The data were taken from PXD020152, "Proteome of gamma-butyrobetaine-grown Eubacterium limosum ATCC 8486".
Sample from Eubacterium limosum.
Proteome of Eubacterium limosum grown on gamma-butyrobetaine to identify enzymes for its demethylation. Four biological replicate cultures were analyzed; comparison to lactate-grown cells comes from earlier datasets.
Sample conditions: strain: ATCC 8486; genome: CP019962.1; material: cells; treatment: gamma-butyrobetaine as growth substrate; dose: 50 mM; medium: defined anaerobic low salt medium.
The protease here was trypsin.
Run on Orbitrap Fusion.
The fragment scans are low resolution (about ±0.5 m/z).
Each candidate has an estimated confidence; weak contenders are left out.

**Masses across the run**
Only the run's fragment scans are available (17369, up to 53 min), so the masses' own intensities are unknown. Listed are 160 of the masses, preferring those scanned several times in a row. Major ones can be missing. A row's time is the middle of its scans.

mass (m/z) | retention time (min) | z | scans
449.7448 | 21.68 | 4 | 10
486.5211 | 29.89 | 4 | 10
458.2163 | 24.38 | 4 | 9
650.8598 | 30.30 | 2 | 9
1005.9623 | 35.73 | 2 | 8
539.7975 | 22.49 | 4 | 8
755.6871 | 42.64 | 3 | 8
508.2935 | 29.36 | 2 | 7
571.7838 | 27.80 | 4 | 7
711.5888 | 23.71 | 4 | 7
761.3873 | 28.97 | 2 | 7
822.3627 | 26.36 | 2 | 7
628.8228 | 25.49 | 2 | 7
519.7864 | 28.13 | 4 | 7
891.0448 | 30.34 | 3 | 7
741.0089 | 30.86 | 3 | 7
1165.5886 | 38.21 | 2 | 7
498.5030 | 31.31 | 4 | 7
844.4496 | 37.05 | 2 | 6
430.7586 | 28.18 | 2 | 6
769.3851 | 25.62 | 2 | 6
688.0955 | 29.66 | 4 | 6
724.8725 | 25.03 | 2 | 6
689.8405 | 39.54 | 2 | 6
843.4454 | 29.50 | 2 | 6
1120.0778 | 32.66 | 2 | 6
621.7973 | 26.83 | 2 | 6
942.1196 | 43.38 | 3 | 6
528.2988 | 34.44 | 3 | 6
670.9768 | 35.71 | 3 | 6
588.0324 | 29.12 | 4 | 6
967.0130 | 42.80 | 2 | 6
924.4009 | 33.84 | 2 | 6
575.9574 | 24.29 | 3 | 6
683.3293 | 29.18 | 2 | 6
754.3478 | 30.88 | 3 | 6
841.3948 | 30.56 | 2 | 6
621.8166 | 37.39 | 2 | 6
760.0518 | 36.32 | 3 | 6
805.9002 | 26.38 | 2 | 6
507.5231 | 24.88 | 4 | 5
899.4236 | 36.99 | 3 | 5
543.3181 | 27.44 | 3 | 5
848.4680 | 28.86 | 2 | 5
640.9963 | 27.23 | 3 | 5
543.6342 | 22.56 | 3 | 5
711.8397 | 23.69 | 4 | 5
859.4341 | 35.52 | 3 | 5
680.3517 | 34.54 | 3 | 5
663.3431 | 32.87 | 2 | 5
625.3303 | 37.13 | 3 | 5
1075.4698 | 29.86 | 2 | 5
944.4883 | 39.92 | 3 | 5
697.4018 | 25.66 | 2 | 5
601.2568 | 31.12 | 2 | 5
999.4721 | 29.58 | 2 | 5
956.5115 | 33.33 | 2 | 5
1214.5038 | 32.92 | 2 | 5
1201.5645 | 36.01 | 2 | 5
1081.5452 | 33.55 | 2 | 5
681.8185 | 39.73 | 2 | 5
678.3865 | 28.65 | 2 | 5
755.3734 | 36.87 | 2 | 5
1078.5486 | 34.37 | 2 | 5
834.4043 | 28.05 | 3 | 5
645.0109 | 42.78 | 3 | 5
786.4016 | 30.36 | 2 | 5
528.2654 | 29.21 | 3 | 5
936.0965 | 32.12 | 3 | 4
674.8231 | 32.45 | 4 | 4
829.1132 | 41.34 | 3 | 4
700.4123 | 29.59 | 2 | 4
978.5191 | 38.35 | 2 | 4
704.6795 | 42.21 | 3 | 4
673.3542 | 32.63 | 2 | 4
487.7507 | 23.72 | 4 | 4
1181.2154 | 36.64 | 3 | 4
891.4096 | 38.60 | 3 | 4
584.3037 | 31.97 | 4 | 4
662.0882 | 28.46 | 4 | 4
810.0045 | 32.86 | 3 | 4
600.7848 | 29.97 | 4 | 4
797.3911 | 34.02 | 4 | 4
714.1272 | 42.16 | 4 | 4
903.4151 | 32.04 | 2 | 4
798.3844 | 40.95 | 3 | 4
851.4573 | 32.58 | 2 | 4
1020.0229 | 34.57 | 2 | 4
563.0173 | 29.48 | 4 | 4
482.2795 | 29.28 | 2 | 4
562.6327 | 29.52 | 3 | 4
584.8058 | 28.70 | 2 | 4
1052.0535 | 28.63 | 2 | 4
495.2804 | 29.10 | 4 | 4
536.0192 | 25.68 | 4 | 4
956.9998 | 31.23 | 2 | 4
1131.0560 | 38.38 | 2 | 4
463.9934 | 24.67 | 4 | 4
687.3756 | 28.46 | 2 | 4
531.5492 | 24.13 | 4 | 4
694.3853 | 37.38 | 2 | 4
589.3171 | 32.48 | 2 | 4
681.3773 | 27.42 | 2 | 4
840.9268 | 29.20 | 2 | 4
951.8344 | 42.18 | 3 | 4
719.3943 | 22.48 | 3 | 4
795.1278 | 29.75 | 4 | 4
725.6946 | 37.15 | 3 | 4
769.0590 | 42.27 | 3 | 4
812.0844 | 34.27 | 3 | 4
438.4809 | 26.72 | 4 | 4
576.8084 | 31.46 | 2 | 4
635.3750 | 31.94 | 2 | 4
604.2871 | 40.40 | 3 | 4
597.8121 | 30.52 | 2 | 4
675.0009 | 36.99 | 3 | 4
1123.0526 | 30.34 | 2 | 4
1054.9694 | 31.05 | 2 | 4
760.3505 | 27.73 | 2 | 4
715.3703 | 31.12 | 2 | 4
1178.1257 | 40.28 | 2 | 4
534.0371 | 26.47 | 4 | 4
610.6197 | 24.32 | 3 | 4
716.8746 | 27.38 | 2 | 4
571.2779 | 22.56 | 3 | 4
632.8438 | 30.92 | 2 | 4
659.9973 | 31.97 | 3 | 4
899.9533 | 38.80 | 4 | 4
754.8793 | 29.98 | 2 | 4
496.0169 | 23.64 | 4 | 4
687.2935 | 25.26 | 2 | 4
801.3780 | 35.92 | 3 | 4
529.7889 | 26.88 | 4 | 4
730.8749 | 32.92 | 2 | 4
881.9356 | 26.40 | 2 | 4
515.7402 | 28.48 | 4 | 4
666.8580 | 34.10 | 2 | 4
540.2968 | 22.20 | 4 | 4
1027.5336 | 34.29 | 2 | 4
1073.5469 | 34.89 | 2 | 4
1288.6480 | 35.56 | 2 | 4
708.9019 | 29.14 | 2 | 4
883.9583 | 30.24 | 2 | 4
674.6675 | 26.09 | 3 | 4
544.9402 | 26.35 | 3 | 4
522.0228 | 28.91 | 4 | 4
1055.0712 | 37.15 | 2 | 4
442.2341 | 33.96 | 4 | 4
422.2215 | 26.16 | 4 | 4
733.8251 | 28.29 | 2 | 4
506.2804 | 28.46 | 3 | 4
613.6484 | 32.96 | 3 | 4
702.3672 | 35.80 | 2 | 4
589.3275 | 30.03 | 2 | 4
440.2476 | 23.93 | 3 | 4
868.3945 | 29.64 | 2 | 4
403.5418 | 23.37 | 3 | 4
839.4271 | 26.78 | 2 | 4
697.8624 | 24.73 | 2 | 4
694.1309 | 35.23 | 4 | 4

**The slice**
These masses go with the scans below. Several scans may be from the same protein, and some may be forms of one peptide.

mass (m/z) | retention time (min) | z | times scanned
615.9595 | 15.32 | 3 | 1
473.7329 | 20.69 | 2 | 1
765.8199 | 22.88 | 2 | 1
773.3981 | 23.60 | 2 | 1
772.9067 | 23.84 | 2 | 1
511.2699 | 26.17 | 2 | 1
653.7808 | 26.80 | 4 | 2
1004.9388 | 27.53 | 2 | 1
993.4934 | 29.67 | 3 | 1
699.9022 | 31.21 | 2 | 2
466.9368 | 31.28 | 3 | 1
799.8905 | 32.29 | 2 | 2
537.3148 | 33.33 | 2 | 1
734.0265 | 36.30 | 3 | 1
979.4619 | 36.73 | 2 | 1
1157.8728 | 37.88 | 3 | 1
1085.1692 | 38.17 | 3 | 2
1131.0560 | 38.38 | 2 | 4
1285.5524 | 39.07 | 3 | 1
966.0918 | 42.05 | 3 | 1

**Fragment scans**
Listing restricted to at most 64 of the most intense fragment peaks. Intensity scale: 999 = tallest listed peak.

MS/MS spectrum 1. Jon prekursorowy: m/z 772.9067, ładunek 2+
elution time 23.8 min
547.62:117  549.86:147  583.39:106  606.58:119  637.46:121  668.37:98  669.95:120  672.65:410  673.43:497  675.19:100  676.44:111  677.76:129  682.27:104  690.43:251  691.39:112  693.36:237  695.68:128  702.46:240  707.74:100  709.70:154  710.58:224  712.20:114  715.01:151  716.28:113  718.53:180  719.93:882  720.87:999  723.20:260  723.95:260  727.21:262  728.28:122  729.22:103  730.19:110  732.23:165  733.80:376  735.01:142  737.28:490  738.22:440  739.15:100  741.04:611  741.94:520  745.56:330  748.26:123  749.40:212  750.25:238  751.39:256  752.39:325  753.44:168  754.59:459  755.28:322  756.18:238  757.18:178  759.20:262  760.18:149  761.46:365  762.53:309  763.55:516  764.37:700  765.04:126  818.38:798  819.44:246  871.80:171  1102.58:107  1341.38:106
Peak labels: {"y8": 690.43, "y9 +A": 761.46, "y10 +G": 818.38, "y13 +GNI": 1102.58, "b7": 727.21, "precursor-H2O^2+": 763.55, "y8 13C": 691.39, "b7 13C": 728.28, "y10 13C": 819.44}
Peptide candidates:
1. SIQNGNIGAGTGATVGK	very likely, 90%
Source protein: Peptidase (B2M23_07355, A0AAC9W2Y4)

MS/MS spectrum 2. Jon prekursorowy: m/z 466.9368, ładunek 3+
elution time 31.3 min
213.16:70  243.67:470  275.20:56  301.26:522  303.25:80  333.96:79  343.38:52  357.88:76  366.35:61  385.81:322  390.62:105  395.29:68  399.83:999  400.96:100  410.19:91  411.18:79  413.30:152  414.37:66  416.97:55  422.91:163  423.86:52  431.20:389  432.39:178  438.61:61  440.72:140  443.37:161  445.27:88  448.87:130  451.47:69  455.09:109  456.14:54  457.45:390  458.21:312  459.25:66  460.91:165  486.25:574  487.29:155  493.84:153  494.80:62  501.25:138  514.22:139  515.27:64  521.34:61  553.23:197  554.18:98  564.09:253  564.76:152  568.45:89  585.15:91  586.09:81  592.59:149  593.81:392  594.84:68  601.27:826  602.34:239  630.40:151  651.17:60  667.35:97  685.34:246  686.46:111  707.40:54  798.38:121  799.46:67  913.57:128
Peak labels: {"y4": 486.25, "y4^2+": 243.67, "y5 +D": 601.27, "y5^2+": 301.26, "y6^2+ +I": 357.88, "y9^2+ +GGG": 443.37, "y10^2+ +T": 493.84, "y12^2+ +SI": 593.81, "b2 +IV": 213.16, "b4 +SI": 413.30, "b5 +T": 514.22, "b8 +GGG": 685.34, "b8^2+": 343.38, "b9 +I": 798.38, "b9^2+": 399.83, "b10 +D": 913.57, "b10^2+": 457.45, "b4-H2O": 395.29, "b8-H2O": 667.35, "b6-H2O or b12-H2O^2+": 553.23, "precursor-H2O^3+": 460.91, "y4 13C": 487.29, "b5 13C": 515.27, "y5 13C": 602.34, "b8 13C": 686.46, "b9 13C": 799.46}
Peptide candidates:
1. IVSITGGGIDPLTR	near certain, 99%
Source protein: PTS glucitol/sorbitol transporter subunit IIB (B2M23_04055, A0AAC9W1J6)

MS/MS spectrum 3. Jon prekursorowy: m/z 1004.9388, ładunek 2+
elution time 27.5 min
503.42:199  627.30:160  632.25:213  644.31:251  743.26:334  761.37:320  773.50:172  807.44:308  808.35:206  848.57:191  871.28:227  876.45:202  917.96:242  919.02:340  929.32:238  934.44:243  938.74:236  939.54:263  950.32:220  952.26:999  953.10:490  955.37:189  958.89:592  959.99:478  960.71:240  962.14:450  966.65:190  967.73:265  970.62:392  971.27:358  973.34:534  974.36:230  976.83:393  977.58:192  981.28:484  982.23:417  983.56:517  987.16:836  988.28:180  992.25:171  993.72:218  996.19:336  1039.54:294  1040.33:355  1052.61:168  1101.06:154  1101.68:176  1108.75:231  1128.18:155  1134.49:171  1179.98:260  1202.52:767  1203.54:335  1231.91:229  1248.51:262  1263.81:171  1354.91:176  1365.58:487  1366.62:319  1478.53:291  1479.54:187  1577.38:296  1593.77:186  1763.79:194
Peak labels: {"y5": 503.42, "y6 +E": 632.25, "y7 +E": 761.37, "y8 +D": 876.45, "y9 +Y": 1039.54, "y10 +Y": 1202.52, "y11 +Y": 1365.58, "y12 +L": 1478.53, "y13 +D": 1593.77, "y15^2+ +KD": 919.02, "y16^2+ +D": 976.83, "b6": 644.31, "b7 +Y": 807.44, "b8 +Y": 970.62, "b10 +YD": 1248.51, "b15": 1763.79, "b6-NH3": 627.30, "precursor-H2O^2+": 996.19, "b7 13C": 808.35, "y10 13C": 1203.54, "y11 13C": 1366.62, "y12 13C": 1479.54}
Peptide candidates:
1. GDKDDLYYYDEEAGEVK	near certain, 99%
Source protein: Vitamin B12-dependent ribonucleotide reductase (B2M23_17070, A0AAC9QWY7)

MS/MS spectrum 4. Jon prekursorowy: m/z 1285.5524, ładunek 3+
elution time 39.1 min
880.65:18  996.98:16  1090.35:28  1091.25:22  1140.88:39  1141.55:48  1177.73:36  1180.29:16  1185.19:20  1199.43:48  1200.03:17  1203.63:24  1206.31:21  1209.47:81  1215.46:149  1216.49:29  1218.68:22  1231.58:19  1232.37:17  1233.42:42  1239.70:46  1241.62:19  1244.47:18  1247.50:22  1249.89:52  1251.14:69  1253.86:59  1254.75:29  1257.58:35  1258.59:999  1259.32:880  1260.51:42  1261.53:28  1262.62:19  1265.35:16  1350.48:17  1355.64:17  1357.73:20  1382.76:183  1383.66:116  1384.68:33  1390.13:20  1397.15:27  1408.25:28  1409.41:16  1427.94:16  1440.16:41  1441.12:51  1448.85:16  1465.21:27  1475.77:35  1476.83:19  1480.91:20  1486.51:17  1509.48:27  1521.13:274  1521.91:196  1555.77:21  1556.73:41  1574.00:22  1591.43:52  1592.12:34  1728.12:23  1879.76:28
Peak labels: {"y17": 1879.76, "y25^2+": 1382.76, "y31^2+": 1728.12, "b10": 1090.35, "b10 13C": 1091.25}
Peptide candidates:
1. INTASWAC[+57.0215]ADPGLQFDDLFN[+0.9840]AWHTC[+57.0215]PGGEDGDTSK	toss-up, 45%
2. IN[+0.9840]TASWAC[+57.0215]ADPGLQFDDLFNAWHTC[+57.0215]PGGEDGDTSK	long shot, 10%
3. INTASWAC[+57.0215]ADPGLQFDDLFNAWHTC[+57.0215]PGGEDGDTSK with an M+1 precursor	long shot, 5%
4. none of these	toss-up, 40%
Source protein: Vitamin B12-dependent ribonucleotide reductase (B2M23_17070, A0AAC9QWY7), if the peptide is right

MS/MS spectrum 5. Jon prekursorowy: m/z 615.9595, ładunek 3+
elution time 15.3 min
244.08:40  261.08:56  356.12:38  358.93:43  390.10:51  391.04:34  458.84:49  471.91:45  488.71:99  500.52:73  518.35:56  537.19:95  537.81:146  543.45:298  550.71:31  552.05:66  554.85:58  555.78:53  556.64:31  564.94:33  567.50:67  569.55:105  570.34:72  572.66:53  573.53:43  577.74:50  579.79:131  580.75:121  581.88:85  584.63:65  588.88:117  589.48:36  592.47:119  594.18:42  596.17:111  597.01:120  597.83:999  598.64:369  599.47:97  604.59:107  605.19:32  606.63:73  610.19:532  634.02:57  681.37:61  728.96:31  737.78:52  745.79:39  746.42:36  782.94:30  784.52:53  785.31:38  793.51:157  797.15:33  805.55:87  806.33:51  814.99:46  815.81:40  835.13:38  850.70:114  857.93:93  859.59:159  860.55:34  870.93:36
Peak labels: -
Peptide candidates: unknown

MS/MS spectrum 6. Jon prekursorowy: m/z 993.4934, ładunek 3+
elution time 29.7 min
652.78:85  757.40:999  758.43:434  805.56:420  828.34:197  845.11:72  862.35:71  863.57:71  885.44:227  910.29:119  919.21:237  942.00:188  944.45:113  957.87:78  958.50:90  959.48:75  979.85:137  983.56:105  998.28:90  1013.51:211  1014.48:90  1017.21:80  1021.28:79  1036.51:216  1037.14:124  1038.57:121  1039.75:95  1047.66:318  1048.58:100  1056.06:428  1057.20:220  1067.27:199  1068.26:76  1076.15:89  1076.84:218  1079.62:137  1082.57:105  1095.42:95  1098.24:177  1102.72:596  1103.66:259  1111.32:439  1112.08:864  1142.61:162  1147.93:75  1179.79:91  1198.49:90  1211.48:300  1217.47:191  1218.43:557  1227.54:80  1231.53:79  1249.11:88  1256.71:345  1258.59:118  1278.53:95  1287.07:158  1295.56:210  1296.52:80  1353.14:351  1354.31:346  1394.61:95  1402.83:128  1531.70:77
Peak labels: {"y7": 757.40, "y8 +A": 828.34, "y9 +G": 885.44, "y10 +Q": 1013.51, "y11 +E": 1142.61, "y12 +N": 1256.71, "b11": 1079.62, "b16^2+": 805.56, "b17^2+ +I": 862.35, "b18^2+ +N": 919.21, "b19^2+ +E": 983.56, "b20^2+ +Q": 1047.66, "b21^2+ +G": 1076.15, "b22^2+ +A": 1111.32, "b26^2+": 1295.56, "b27^2+ +D": 1353.14, "b28^2+ +V": 1402.83, "y24-H2O^2+": 1227.54, "b13-H2O": 1278.53, "b20-H2O^2+": 1038.57, "b22-H2O^2+": 1102.72, "y7 13C": 758.43, "y10 13C": 1014.48}
Peptide candidates:
1. IGHAQDIEGGTGC[+57.0215]TVIINEQGAPTGLDVR	very likely, 90%
Source protein: Peptidase (B2M23_07355, A0AAC9W2Y4)

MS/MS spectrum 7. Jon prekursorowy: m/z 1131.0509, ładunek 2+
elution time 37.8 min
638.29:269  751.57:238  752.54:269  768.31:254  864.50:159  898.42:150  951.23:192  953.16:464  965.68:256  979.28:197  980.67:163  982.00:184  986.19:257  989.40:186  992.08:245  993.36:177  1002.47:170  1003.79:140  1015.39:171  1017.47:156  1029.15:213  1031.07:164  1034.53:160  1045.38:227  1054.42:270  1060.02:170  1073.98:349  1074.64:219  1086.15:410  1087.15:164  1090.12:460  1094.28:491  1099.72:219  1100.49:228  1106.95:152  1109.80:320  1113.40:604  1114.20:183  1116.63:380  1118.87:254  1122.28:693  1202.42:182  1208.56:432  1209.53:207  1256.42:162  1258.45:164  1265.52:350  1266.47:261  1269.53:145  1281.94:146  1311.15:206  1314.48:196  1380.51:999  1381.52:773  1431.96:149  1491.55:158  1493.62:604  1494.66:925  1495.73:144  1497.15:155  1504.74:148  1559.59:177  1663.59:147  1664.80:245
Peak labels: -
Peptide candidates: unassigned

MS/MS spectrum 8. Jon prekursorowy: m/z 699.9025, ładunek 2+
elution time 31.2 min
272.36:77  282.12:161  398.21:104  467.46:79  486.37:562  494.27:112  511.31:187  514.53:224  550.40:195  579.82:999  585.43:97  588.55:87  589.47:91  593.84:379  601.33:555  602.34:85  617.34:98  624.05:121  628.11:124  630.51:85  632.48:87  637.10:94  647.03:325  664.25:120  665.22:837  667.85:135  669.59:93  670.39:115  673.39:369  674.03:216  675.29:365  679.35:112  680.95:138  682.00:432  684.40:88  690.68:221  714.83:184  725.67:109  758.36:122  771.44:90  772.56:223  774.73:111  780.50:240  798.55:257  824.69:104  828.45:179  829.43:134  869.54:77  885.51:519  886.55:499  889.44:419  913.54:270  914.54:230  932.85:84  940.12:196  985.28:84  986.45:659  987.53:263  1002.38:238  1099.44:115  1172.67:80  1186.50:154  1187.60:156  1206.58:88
Same neutral mass as scan 2, in a different charge state and at about the same time. Shared peaks include that scan's b9, b10, y4, y5 and y12^2+.
Peak labels: {"y4": 486.37, "y5 +D": 601.33, "y7 +GI": 771.44, "y8 +G": 828.45, "y9 +G": 885.51, "y10 +T": 986.45, "y11^2+ +I": 550.40, "y12^2+ +S": 593.84, "b9": 798.55, "b10 +D": 913.54, "b3-H2O": 282.12, "b9-H2O": 780.50, "a3": 272.36, "y5 13C": 602.34, "y10 13C": 987.53}
Peptide candidates:
1. IVSITGGGIDPLTR	near certain, 99%
Source protein: PTS glucitol/sorbitol transporter subunit IIB (B2M23_04055, A0AAC9W1J6)

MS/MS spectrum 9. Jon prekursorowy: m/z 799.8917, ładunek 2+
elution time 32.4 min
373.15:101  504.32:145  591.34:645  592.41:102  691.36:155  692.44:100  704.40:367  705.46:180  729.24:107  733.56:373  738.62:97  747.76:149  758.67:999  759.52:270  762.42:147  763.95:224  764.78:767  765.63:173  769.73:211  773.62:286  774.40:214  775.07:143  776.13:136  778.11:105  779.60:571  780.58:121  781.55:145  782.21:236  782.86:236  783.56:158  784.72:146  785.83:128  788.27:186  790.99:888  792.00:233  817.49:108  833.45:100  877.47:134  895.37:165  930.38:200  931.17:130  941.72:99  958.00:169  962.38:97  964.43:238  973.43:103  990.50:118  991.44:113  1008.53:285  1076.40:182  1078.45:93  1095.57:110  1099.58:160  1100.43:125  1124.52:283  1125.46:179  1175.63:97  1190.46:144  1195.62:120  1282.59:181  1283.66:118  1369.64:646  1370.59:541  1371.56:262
Peak labels: {"y4": 504.32, "y5 +S": 591.34, "y6 +L": 704.40, "y7 +I": 817.49, "y8 +F": 964.43, "y9 +C[+57.0215]": 1124.52, "y10 +A": 1195.62, "y11 +S": 1282.59, "y12 +S": 1369.64, "b7": 782.21, "b8 +I": 895.37, "b9 +L": 1008.53, "b10 +S": 1095.57, "y3-H2O": 373.15, "b8-H2O": 877.47, "b9-H2O": 990.50, "b10-NH3": 1078.45, "b11-H2O": 1190.46, "precursor-H2O^2+": 790.99, "y5 13C": 592.41, "y6 13C": 705.46, "y9 13C": 1125.46, "y11 13C": 1283.66, "y12 13C": 1370.59}
Peptide candidates:
1. TQSSAC[+57.0215]FILSIEDK	near certain, 99%
Source protein: Vitamin B12-dependent ribonucleotide reductase (B2M23_17070, A0AAC9QWY7)

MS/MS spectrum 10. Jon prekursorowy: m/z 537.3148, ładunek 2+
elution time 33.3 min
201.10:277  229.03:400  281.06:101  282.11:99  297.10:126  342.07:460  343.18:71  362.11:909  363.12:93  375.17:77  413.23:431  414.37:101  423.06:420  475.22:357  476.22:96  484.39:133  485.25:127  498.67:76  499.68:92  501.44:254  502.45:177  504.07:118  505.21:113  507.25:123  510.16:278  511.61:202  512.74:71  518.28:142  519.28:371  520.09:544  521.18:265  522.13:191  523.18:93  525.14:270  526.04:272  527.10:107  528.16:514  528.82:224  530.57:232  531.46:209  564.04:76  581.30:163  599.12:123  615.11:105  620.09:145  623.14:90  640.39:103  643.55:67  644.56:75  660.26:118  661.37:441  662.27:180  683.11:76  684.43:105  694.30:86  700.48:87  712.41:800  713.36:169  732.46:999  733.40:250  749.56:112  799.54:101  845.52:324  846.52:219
Peak labels: {"y3 +SQK": 362.11, "y4 +L": 475.22, "y6 +SV": 661.37, "y7 +A": 732.46, "y8 +I": 845.52, "b2 +DL": 229.03, "b3 +I": 342.07, "b4 +A": 413.23, "b7 +SVL": 712.41, "b8 +S": 799.54, "y6-H2O": 643.55, "b6-H2O": 581.30, "b7-H2O": 694.30, "a2": 201.10, "precursor-H2O^2+": 528.16, "y3 13C": 363.12, "b4 13C": 414.37, "y4 13C": 476.22, "y6 13C": 662.27, "b7 13C": 713.36, "y7 13C": 733.40, "y8 13C": 846.52}
Peptide candidates:
1. DLIASVLSQK	near certain, 99%
Source protein: UDP-N-acetylmuramoyl-tripeptide--D-alanyl-D-alanine ligase (murF, A0ABT5ULY1)

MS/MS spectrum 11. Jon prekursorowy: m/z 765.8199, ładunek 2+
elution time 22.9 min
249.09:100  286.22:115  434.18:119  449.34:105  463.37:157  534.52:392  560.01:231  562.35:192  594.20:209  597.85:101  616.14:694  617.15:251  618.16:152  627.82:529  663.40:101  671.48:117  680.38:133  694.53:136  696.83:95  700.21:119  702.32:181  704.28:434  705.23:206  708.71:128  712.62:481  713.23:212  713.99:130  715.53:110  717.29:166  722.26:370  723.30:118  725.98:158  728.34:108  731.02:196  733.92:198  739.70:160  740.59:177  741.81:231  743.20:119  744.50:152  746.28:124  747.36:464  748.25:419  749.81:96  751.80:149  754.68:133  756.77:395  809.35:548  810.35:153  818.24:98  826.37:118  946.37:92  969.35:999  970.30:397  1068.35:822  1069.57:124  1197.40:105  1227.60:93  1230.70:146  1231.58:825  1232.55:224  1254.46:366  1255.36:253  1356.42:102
Peak labels: {"y4": 434.18, "y5 +C[+57.0215]": 594.20, "y6 +Q": 722.26, "y7 +S": 809.35, "y8 +C[+57.0215]": 969.35, "y9 +V": 1068.35, "y9^2+": 534.52, "y10 +E": 1197.40, "y11 +G": 1254.46, "y11^2+": 627.82, "b5": 562.35, "b12": 1356.42, "b6-H2O": 704.28, "a2": 249.09, "precursor-H2O^2+": 756.77, "y6 13C": 723.30, "y7 13C": 810.35, "y8 13C": 970.30, "y11 13C": 1255.36}
Peptide candidates:
1. LYGEVC[+57.0215]SQC[+57.0215]GSDR	near certain, 99%
Source protein: Vitamin B12-dependent ribonucleotide reductase (B2M23_17070, A0AAC9QWY7)

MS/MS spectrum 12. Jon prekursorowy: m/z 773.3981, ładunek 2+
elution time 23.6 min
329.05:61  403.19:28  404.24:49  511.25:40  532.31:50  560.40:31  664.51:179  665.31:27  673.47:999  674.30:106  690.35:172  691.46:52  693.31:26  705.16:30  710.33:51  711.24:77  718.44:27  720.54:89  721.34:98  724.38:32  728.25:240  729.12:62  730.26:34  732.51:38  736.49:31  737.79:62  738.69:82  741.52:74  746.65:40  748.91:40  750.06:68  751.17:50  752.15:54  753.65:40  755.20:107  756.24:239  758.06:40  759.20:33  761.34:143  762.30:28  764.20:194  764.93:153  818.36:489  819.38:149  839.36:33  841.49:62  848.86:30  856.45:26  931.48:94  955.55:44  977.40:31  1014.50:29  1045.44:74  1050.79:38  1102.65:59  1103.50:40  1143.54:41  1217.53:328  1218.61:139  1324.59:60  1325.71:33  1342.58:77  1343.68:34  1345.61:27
Compared with scan 1, this peptide measures about 0.98 Da heavier. The peaks in common include scan 1's y8, y9, y10 and y13.
Peak labels: {"y4": 404.24, "y6 +GA": 532.31, "y8 +GT": 690.35, "y9 +A": 761.34, "y10 +G": 818.36, "y11 +I": 931.48, "y12 +N": 1045.44, "y13 +G": 1102.65, "y14 +N[+0.9840]": 1217.53, "y15 +Q": 1345.61, "y15^2+": 673.47, "b3 +SIQ": 329.05, "b7": 728.25, "b9 +GA": 856.45, "b11 +GT": 1014.50, "b15": 1342.58, "y15-H2O^2+": 664.51, "b7-H2O": 710.33, "b7-NH3": 711.24, "b9-NH3": 839.36, "b15-H2O": 1324.59, "y16-H2O^2+ or y16-NH3^2+": 721.34, "precursor-H2O^2+": 764.20, "y8 13C": 691.46, "b7 13C": 729.12, "y9 13C": 762.30, "y10 13C": 819.38, "y13 13C": 1103.50, "y14 13C": 1218.61, "b15 13C": 1343.68}
Peptide candidates:
1. SIQN[+0.9840]GNIGAGTGATVGK	very likely, 95%
Source protein: Peptidase (B2M23_07355, A0AAC9W2Y4)

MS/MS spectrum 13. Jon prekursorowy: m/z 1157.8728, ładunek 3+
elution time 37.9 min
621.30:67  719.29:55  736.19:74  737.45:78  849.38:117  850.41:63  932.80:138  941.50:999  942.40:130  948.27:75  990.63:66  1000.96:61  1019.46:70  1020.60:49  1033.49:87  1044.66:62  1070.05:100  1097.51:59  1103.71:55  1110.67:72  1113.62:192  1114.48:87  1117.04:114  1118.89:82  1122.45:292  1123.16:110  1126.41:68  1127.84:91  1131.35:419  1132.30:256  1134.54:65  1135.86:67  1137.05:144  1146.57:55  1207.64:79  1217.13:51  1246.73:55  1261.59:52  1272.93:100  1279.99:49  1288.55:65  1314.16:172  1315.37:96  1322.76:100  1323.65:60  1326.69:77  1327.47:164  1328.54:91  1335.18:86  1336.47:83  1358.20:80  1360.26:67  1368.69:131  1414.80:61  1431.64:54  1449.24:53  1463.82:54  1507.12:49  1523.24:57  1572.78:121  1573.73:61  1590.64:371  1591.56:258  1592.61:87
Peak labels: {"y6": 621.30, "y7 +D": 736.19, "y8 +I": 849.38, "y9 +V": 948.27, "y11 +C[+57.0215]V": 1207.64, "y17^2+": 941.50, "y19^2+ +GV": 1019.46, "y20^2+ +T": 1070.05, "y21^2+ +S": 1113.62, "y24^2+ +DGF": 1272.93, "y25^2+ +V": 1322.76, "y26^2+ +A": 1358.20, "y30^2+": 1523.24, "b13": 1246.73, "b17": 1590.64, "b22^2+": 1097.51, "b27^2+": 1368.69, "y7-NH3": 719.29, "y12-NH3": 1261.59, "b17-H2O": 1572.78, "y8 13C": 850.41, "b17-H2O 13C": 1573.73, "b17 13C": 1591.56}
Peptide candidates:
1. IAELTGATAVDGFSTGVPDDEFAC[+57.0215]VVIDC[+57.0215]GGTAR	very likely, 90%
Source protein: PTS sorbitol transporter subunit IIB (B2M23_18985, A0AAC9QXP1)

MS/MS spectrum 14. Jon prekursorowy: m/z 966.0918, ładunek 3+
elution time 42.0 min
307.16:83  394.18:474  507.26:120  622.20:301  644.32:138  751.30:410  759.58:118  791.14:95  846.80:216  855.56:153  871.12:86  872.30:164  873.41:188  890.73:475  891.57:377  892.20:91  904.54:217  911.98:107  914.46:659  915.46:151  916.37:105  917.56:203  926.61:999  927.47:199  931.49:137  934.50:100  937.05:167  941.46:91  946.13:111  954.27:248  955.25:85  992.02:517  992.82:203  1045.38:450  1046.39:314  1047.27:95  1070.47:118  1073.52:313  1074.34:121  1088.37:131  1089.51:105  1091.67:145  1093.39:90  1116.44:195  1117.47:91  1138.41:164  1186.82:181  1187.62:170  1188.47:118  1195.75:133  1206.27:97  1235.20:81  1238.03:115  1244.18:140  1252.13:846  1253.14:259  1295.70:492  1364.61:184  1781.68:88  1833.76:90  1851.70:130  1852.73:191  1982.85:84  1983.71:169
Peak labels: {"y2 +C[+57.0215]K": 307.16, "y3 +S": 394.18, "y4 +I": 507.26, "y5 +D": 622.20, "y6 +E": 751.30, "y7 +Y": 914.46, "y8 +M": 1045.38, "y9 +A": 1116.44, "y21^2+": 1206.27, "b7": 644.32, "b9 +DL": 872.30, "b11 +SE": 1088.37, "b13 +FE": 1364.61, "b15^2+ +DT": 791.14, "b16^2+ +E": 855.56, "b17^2+ +A": 890.73, "b18 +A": 1851.70, "b18^2+": 926.61, "b19 +M": 1982.85, "b19^2+": 992.02, "b20^2+ +Y": 1073.52, "b21^2+ +E": 1138.41, "b22^2+ +D": 1195.75, "b23^2+ +I": 1252.13, "b24^2+ +S": 1295.70, "b10-H2O": 941.46, "b11-H2O": 1070.47, "b18-H2O": 1833.76, "b18-H2O^2+": 917.56, "a10": 931.49, "y7 13C": 915.46, "y8 13C": 1046.39, "b11 13C": 1089.51, "y9 13C": 1117.47}
Peptide candidates:
1. LAGMLSADLSEFEDTEAAMYEDISC[+57.0215]K	near certain, 99%
Source protein: Peptidase (B2M23_07355, A0AAC9W2Y4)

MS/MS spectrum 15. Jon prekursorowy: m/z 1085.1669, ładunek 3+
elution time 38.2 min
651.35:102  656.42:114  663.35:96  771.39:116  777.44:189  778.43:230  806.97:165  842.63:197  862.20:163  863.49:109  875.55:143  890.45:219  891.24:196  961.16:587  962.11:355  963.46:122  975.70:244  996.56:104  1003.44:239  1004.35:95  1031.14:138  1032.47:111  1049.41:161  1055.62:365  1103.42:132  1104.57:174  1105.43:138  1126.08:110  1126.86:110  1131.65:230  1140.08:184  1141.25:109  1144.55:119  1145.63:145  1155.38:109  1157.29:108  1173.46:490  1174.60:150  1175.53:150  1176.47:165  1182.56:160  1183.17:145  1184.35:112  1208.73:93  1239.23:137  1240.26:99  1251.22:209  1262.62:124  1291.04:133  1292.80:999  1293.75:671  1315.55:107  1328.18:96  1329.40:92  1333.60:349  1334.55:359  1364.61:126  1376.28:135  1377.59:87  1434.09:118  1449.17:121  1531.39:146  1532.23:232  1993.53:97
Peak labels: {"y6": 663.35, "y7 +N": 777.44, "y8 +I": 890.45, "y9 +I": 1003.44, "y11 +C[+57.0215]V": 1262.62, "y21^2+": 1140.08, "b7": 656.42, "b8 +D": 771.39, "b20^2+": 996.56, "b22^2+ +C[+57.0215]V": 1126.08, "b23^2+ +I": 1182.56, "b24^2+ +I": 1239.23, "b26^2+ +NC[+57.0215]": 1376.28, "b23-H2O^2+": 1173.46, "b30-H2O^2+": 1531.39, "y17^2+ or b19^2+": 961.16, "b14-H2O or y12-H2O": 1315.55, "y12 or b14": 1333.60, "y9 13C": 1004.35}
Peptide candidates:
1. LTGAEAIDGFSN[+0.9840]GVPDDEMAC[+57.0215]VIINC[+57.0215]GGTLR	very likely, 90%
Source protein: PTS glucitol/sorbitol transporter subunit IIB (B2M23_04055, A0AAC9W1J6)

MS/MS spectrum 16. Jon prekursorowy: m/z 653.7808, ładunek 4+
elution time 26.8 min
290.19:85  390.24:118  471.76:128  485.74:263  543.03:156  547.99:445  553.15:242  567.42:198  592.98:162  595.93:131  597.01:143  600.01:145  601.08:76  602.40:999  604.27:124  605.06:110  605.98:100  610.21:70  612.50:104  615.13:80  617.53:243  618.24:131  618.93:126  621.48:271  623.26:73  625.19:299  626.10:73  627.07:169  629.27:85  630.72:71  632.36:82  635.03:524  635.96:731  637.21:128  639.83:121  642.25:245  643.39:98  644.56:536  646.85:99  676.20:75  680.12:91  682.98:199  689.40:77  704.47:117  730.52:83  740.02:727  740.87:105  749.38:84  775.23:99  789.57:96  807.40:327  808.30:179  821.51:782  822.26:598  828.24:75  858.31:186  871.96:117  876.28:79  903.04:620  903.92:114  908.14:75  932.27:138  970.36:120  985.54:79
Peak labels: {"y2 +DR": 290.19, "y5 +ESD": 621.48, "y6 +K": 749.38, "y11^2+": 618.24, "y13^2+ +DE": 740.02, "y14^2+ +Y": 821.51, "y15^2+ +Y": 903.04, "y15^3+": 602.40, "b6": 644.56, "b7 +Y": 807.40, "b9^2+ +YY": 567.42, "b10^2+ +D": 625.19, "b11^2+ +E": 689.40, "b16^2+": 932.27, "b13^2+ or b7-H2O": 789.57, "b7 13C": 808.30}
Peptide candidates:
1. GDKDDLYYYDEEAGEVKESDDR with an M+1 precursor	near certain, 99%
Source protein: Vitamin B12-dependent ribonucleotide reductase (B2M23_17070, A0AAC9QWY7)

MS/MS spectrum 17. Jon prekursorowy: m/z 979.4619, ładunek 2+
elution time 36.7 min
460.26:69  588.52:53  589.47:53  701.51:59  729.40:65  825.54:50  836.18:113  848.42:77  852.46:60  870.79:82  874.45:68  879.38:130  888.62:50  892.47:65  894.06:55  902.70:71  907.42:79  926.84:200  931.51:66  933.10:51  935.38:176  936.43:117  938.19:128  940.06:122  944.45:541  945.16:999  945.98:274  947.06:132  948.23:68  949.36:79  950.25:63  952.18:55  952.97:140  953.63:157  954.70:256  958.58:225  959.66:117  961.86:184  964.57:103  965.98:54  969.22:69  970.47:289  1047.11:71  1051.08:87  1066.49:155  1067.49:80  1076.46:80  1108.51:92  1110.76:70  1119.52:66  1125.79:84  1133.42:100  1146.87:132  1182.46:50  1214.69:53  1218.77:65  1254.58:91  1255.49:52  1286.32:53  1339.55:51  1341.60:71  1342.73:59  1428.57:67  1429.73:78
Peak labels: {"y4": 460.26, "y6 +LQ": 701.51, "y7 +F": 848.42, "y8 +S": 935.38, "y9 +M": 1066.49, "y11 +GM": 1254.58, "y12 +S": 1341.60, "y13 +S": 1428.57, "y16^2+ +GGQ": 836.18, "y17^2+ +S": 879.38, "b10": 892.47, "b10-H2O": 874.45, "precursor-H2O^2+": 970.47, "y8 13C": 936.43, "y9 13C": 1067.49, "y11 13C": 1255.49, "y12 13C": 1342.73}
Peptide candidates:
1. LSSGGQSSGMMSFLQGLDR	near certain, 99%
Source protein: Vitamin B12-dependent ribonucleotide reductase (B2M23_17070, A0AAC9QWY7)

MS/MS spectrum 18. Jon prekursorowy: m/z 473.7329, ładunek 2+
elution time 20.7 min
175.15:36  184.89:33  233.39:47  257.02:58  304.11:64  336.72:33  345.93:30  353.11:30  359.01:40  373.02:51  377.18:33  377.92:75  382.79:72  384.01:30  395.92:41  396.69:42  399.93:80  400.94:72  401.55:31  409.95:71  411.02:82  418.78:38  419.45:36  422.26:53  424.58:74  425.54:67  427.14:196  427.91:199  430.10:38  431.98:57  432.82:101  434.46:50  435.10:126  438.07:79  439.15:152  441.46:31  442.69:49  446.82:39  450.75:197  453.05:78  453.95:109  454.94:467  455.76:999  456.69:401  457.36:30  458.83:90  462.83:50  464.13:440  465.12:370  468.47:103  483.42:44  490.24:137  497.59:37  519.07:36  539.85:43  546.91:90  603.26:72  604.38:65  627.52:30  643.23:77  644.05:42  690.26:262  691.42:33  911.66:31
Peak labels: {"y1 +R": 175.15, "y2 +E": 304.11, "y4 +AD": 490.24, "y5 +L": 603.26, "y6 +S": 690.26, "b4": 257.02, "b6 +SL": 457.36, "b8 +AD": 643.23, "b6-H2O": 439.15, "b8 13C": 644.05, "y6 13C": 691.42}
Peptide candidates:
1. GAGASLADER	near certain, 99%
Source protein: UDP-N-acetylmuramoyl-tripeptide--D-alanyl-D-alanine ligase (murF, A0ABT5ULY1)

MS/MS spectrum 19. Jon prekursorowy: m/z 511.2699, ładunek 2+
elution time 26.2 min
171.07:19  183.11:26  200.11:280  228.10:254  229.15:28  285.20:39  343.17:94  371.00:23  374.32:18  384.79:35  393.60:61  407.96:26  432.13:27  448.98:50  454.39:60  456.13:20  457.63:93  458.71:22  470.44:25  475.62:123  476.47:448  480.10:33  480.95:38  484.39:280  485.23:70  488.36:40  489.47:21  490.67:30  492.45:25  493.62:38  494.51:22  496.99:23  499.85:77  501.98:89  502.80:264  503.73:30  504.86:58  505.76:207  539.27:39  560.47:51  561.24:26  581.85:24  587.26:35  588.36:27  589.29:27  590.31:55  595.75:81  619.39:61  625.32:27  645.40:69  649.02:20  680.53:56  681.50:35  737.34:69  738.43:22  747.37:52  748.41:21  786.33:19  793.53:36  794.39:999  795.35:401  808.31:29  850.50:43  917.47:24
Peak labels: {"y4": 374.32, "y6 +DT": 590.31, "y7 +F": 737.34, "y8 +G": 794.39, "b2 +NI": 228.10, "b3 +G": 285.20, "b4 +F": 432.13, "b8-H2O": 786.33, "a2 or y2-H2O": 200.11, "precursor-H2O^2+": 501.98, "y7 13C": 738.43, "y8 13C": 795.35}
Peptide candidates:
1. NIGFDTGVAK	near certain, 99%
Source protein: Peptidase (B2M23_07355, A0AAC9W2Y4)

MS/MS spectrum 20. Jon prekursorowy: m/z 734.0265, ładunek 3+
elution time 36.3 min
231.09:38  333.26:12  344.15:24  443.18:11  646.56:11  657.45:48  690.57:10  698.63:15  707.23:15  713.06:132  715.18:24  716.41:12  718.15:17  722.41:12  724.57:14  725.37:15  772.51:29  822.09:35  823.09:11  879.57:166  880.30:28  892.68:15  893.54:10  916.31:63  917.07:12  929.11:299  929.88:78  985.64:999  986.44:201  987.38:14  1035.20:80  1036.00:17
Peak labels: {"y11^2+": 715.18, "y13^2+ +VD": 822.09, "y14^2+ +D": 879.57, "y15^2+ +V": 929.11, "y16^2+ +I": 985.64, "y17^2+ +V": 1035.20, "b2 +MV": 231.09, "b3 +I": 344.15, "b6 +VDV": 657.45}
Peptide candidates:
1. MVIVDVDHPEIEEFVDWK	near certain, 99%
Source protein: Vitamin B12-dependent ribonucleotide reductase (B2M23_17070, A0AAC9QWY7)

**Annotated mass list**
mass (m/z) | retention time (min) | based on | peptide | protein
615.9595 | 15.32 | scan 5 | no label | -
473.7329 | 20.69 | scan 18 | GAGASLADER | murF
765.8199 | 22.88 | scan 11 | LYGEVC[+57.0215]SQC[+57.0215]GSDR | Vitamin B12-dependent ribonucleotide reductase (A0AAC9QWY7)
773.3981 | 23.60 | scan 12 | SIQN[+0.9840]GNIGAGTGATVGK | Peptidase (A0AAC9W2Y4)
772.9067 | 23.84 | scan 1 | SIQNGNIGAGTGATVGK | Peptidase (A0AAC9W2Y4)
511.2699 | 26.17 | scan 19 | NIGFDTGVAK | Peptidase (A0AAC9W2Y4)
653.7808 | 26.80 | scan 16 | GDKDDLYYYDEEAGEVKESDDR with an M+1 precursor | Vitamin B12-dependent ribonucleotide reductase (A0AAC9QWY7)
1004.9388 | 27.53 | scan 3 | GDKDDLYYYDEEAGEVK | Vitamin B12-dependent ribonucleotide reductase (A0AAC9QWY7)
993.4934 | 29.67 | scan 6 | IGHAQDIEGGTGC[+57.0215]TVIINEQGAPTGLDVR | Peptidase (A0AAC9W2Y4)
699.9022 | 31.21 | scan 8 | IVSITGGGIDPLTR | PTS glucitol/sorbitol transporter subunit IIB (A0AAC9W1J6)
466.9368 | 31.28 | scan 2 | IVSITGGGIDPLTR | PTS glucitol/sorbitol transporter subunit IIB (A0AAC9W1J6)
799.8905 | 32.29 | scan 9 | TQSSAC[+57.0215]FILSIEDK | Vitamin B12-dependent ribonucleotide reductase (A0AAC9QWY7)
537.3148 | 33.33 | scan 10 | DLIASVLSQK | murF
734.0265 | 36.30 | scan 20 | MVIVDVDHPEIEEFVDWK | Vitamin B12-dependent ribonucleotide reductase (A0AAC9QWY7)
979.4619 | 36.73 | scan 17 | LSSGGQSSGMMSFLQGLDR | Vitamin B12-dependent ribonucleotide reductase (A0AAC9QWY7)
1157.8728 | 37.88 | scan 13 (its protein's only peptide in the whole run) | IAELTGATAVDGFSTGVPDDEFAC[+57.0215]VVIDC[+57.0215]GGTAR | PTS sorbitol transporter subunit IIB (A0AAC9QXP1) (rests on one peptide)
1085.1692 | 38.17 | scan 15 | LTGAEAIDGFSN[+0.9840]GVPDDEMAC[+57.0215]VIINC[+57.0215]GGTLR | PTS glucitol/sorbitol transporter subunit IIB (A0AAC9W1J6)
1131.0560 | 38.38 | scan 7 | no label | -
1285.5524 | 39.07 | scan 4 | INTASWAC[+57.0215]ADPGLQFDDLFN[+0.9840]AWHTC[+57.0215]PGGEDGDTSK (only a guess) | Vitamin B12-dependent ribonucleotide reductase (A0AAC9QWY7), if the peptide is right
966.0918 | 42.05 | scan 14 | LAGMLSADLSEFEDTEAAMYEDISC[+57.0215]K | Peptidase (A0AAC9W2Y4)

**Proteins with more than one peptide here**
- Scans 1, 6, 12, 14 and 19: 4 peptides of Peptidase (B2M23_07355, A0AAC9W2Y4). These scans cover residues 14-42, 90-99, 137-153 and 198-223 of its 323 residues.
- Scans 2, 8 and 15: 2 peptides of PTS glucitol/sorbitol transporter subunit IIB (B2M23_04055, A0AAC9W1J6). These scans cover residues 29-42 and 47-77 of its 322 residues.
- Scans 3, 9, 11, 16, 17 and 20: 6 peptides of Vitamin B12-dependent ribonucleotide reductase (B2M23_17070, A0AAC9QWY7). These scans cover residues 148-169, 173-186, 224-242, 259-276 and 947-959 of its 979 residues. Scan 4 may belong here too.
- Scans 10 and 18: 2 peptides of UDP-N-acetylmuramoyl-tripeptide--D-alanyl-D-alanine ligase (murF, A0ABT5ULY1). These scans cover residues 121-130 and 401-410 of its 453 residues.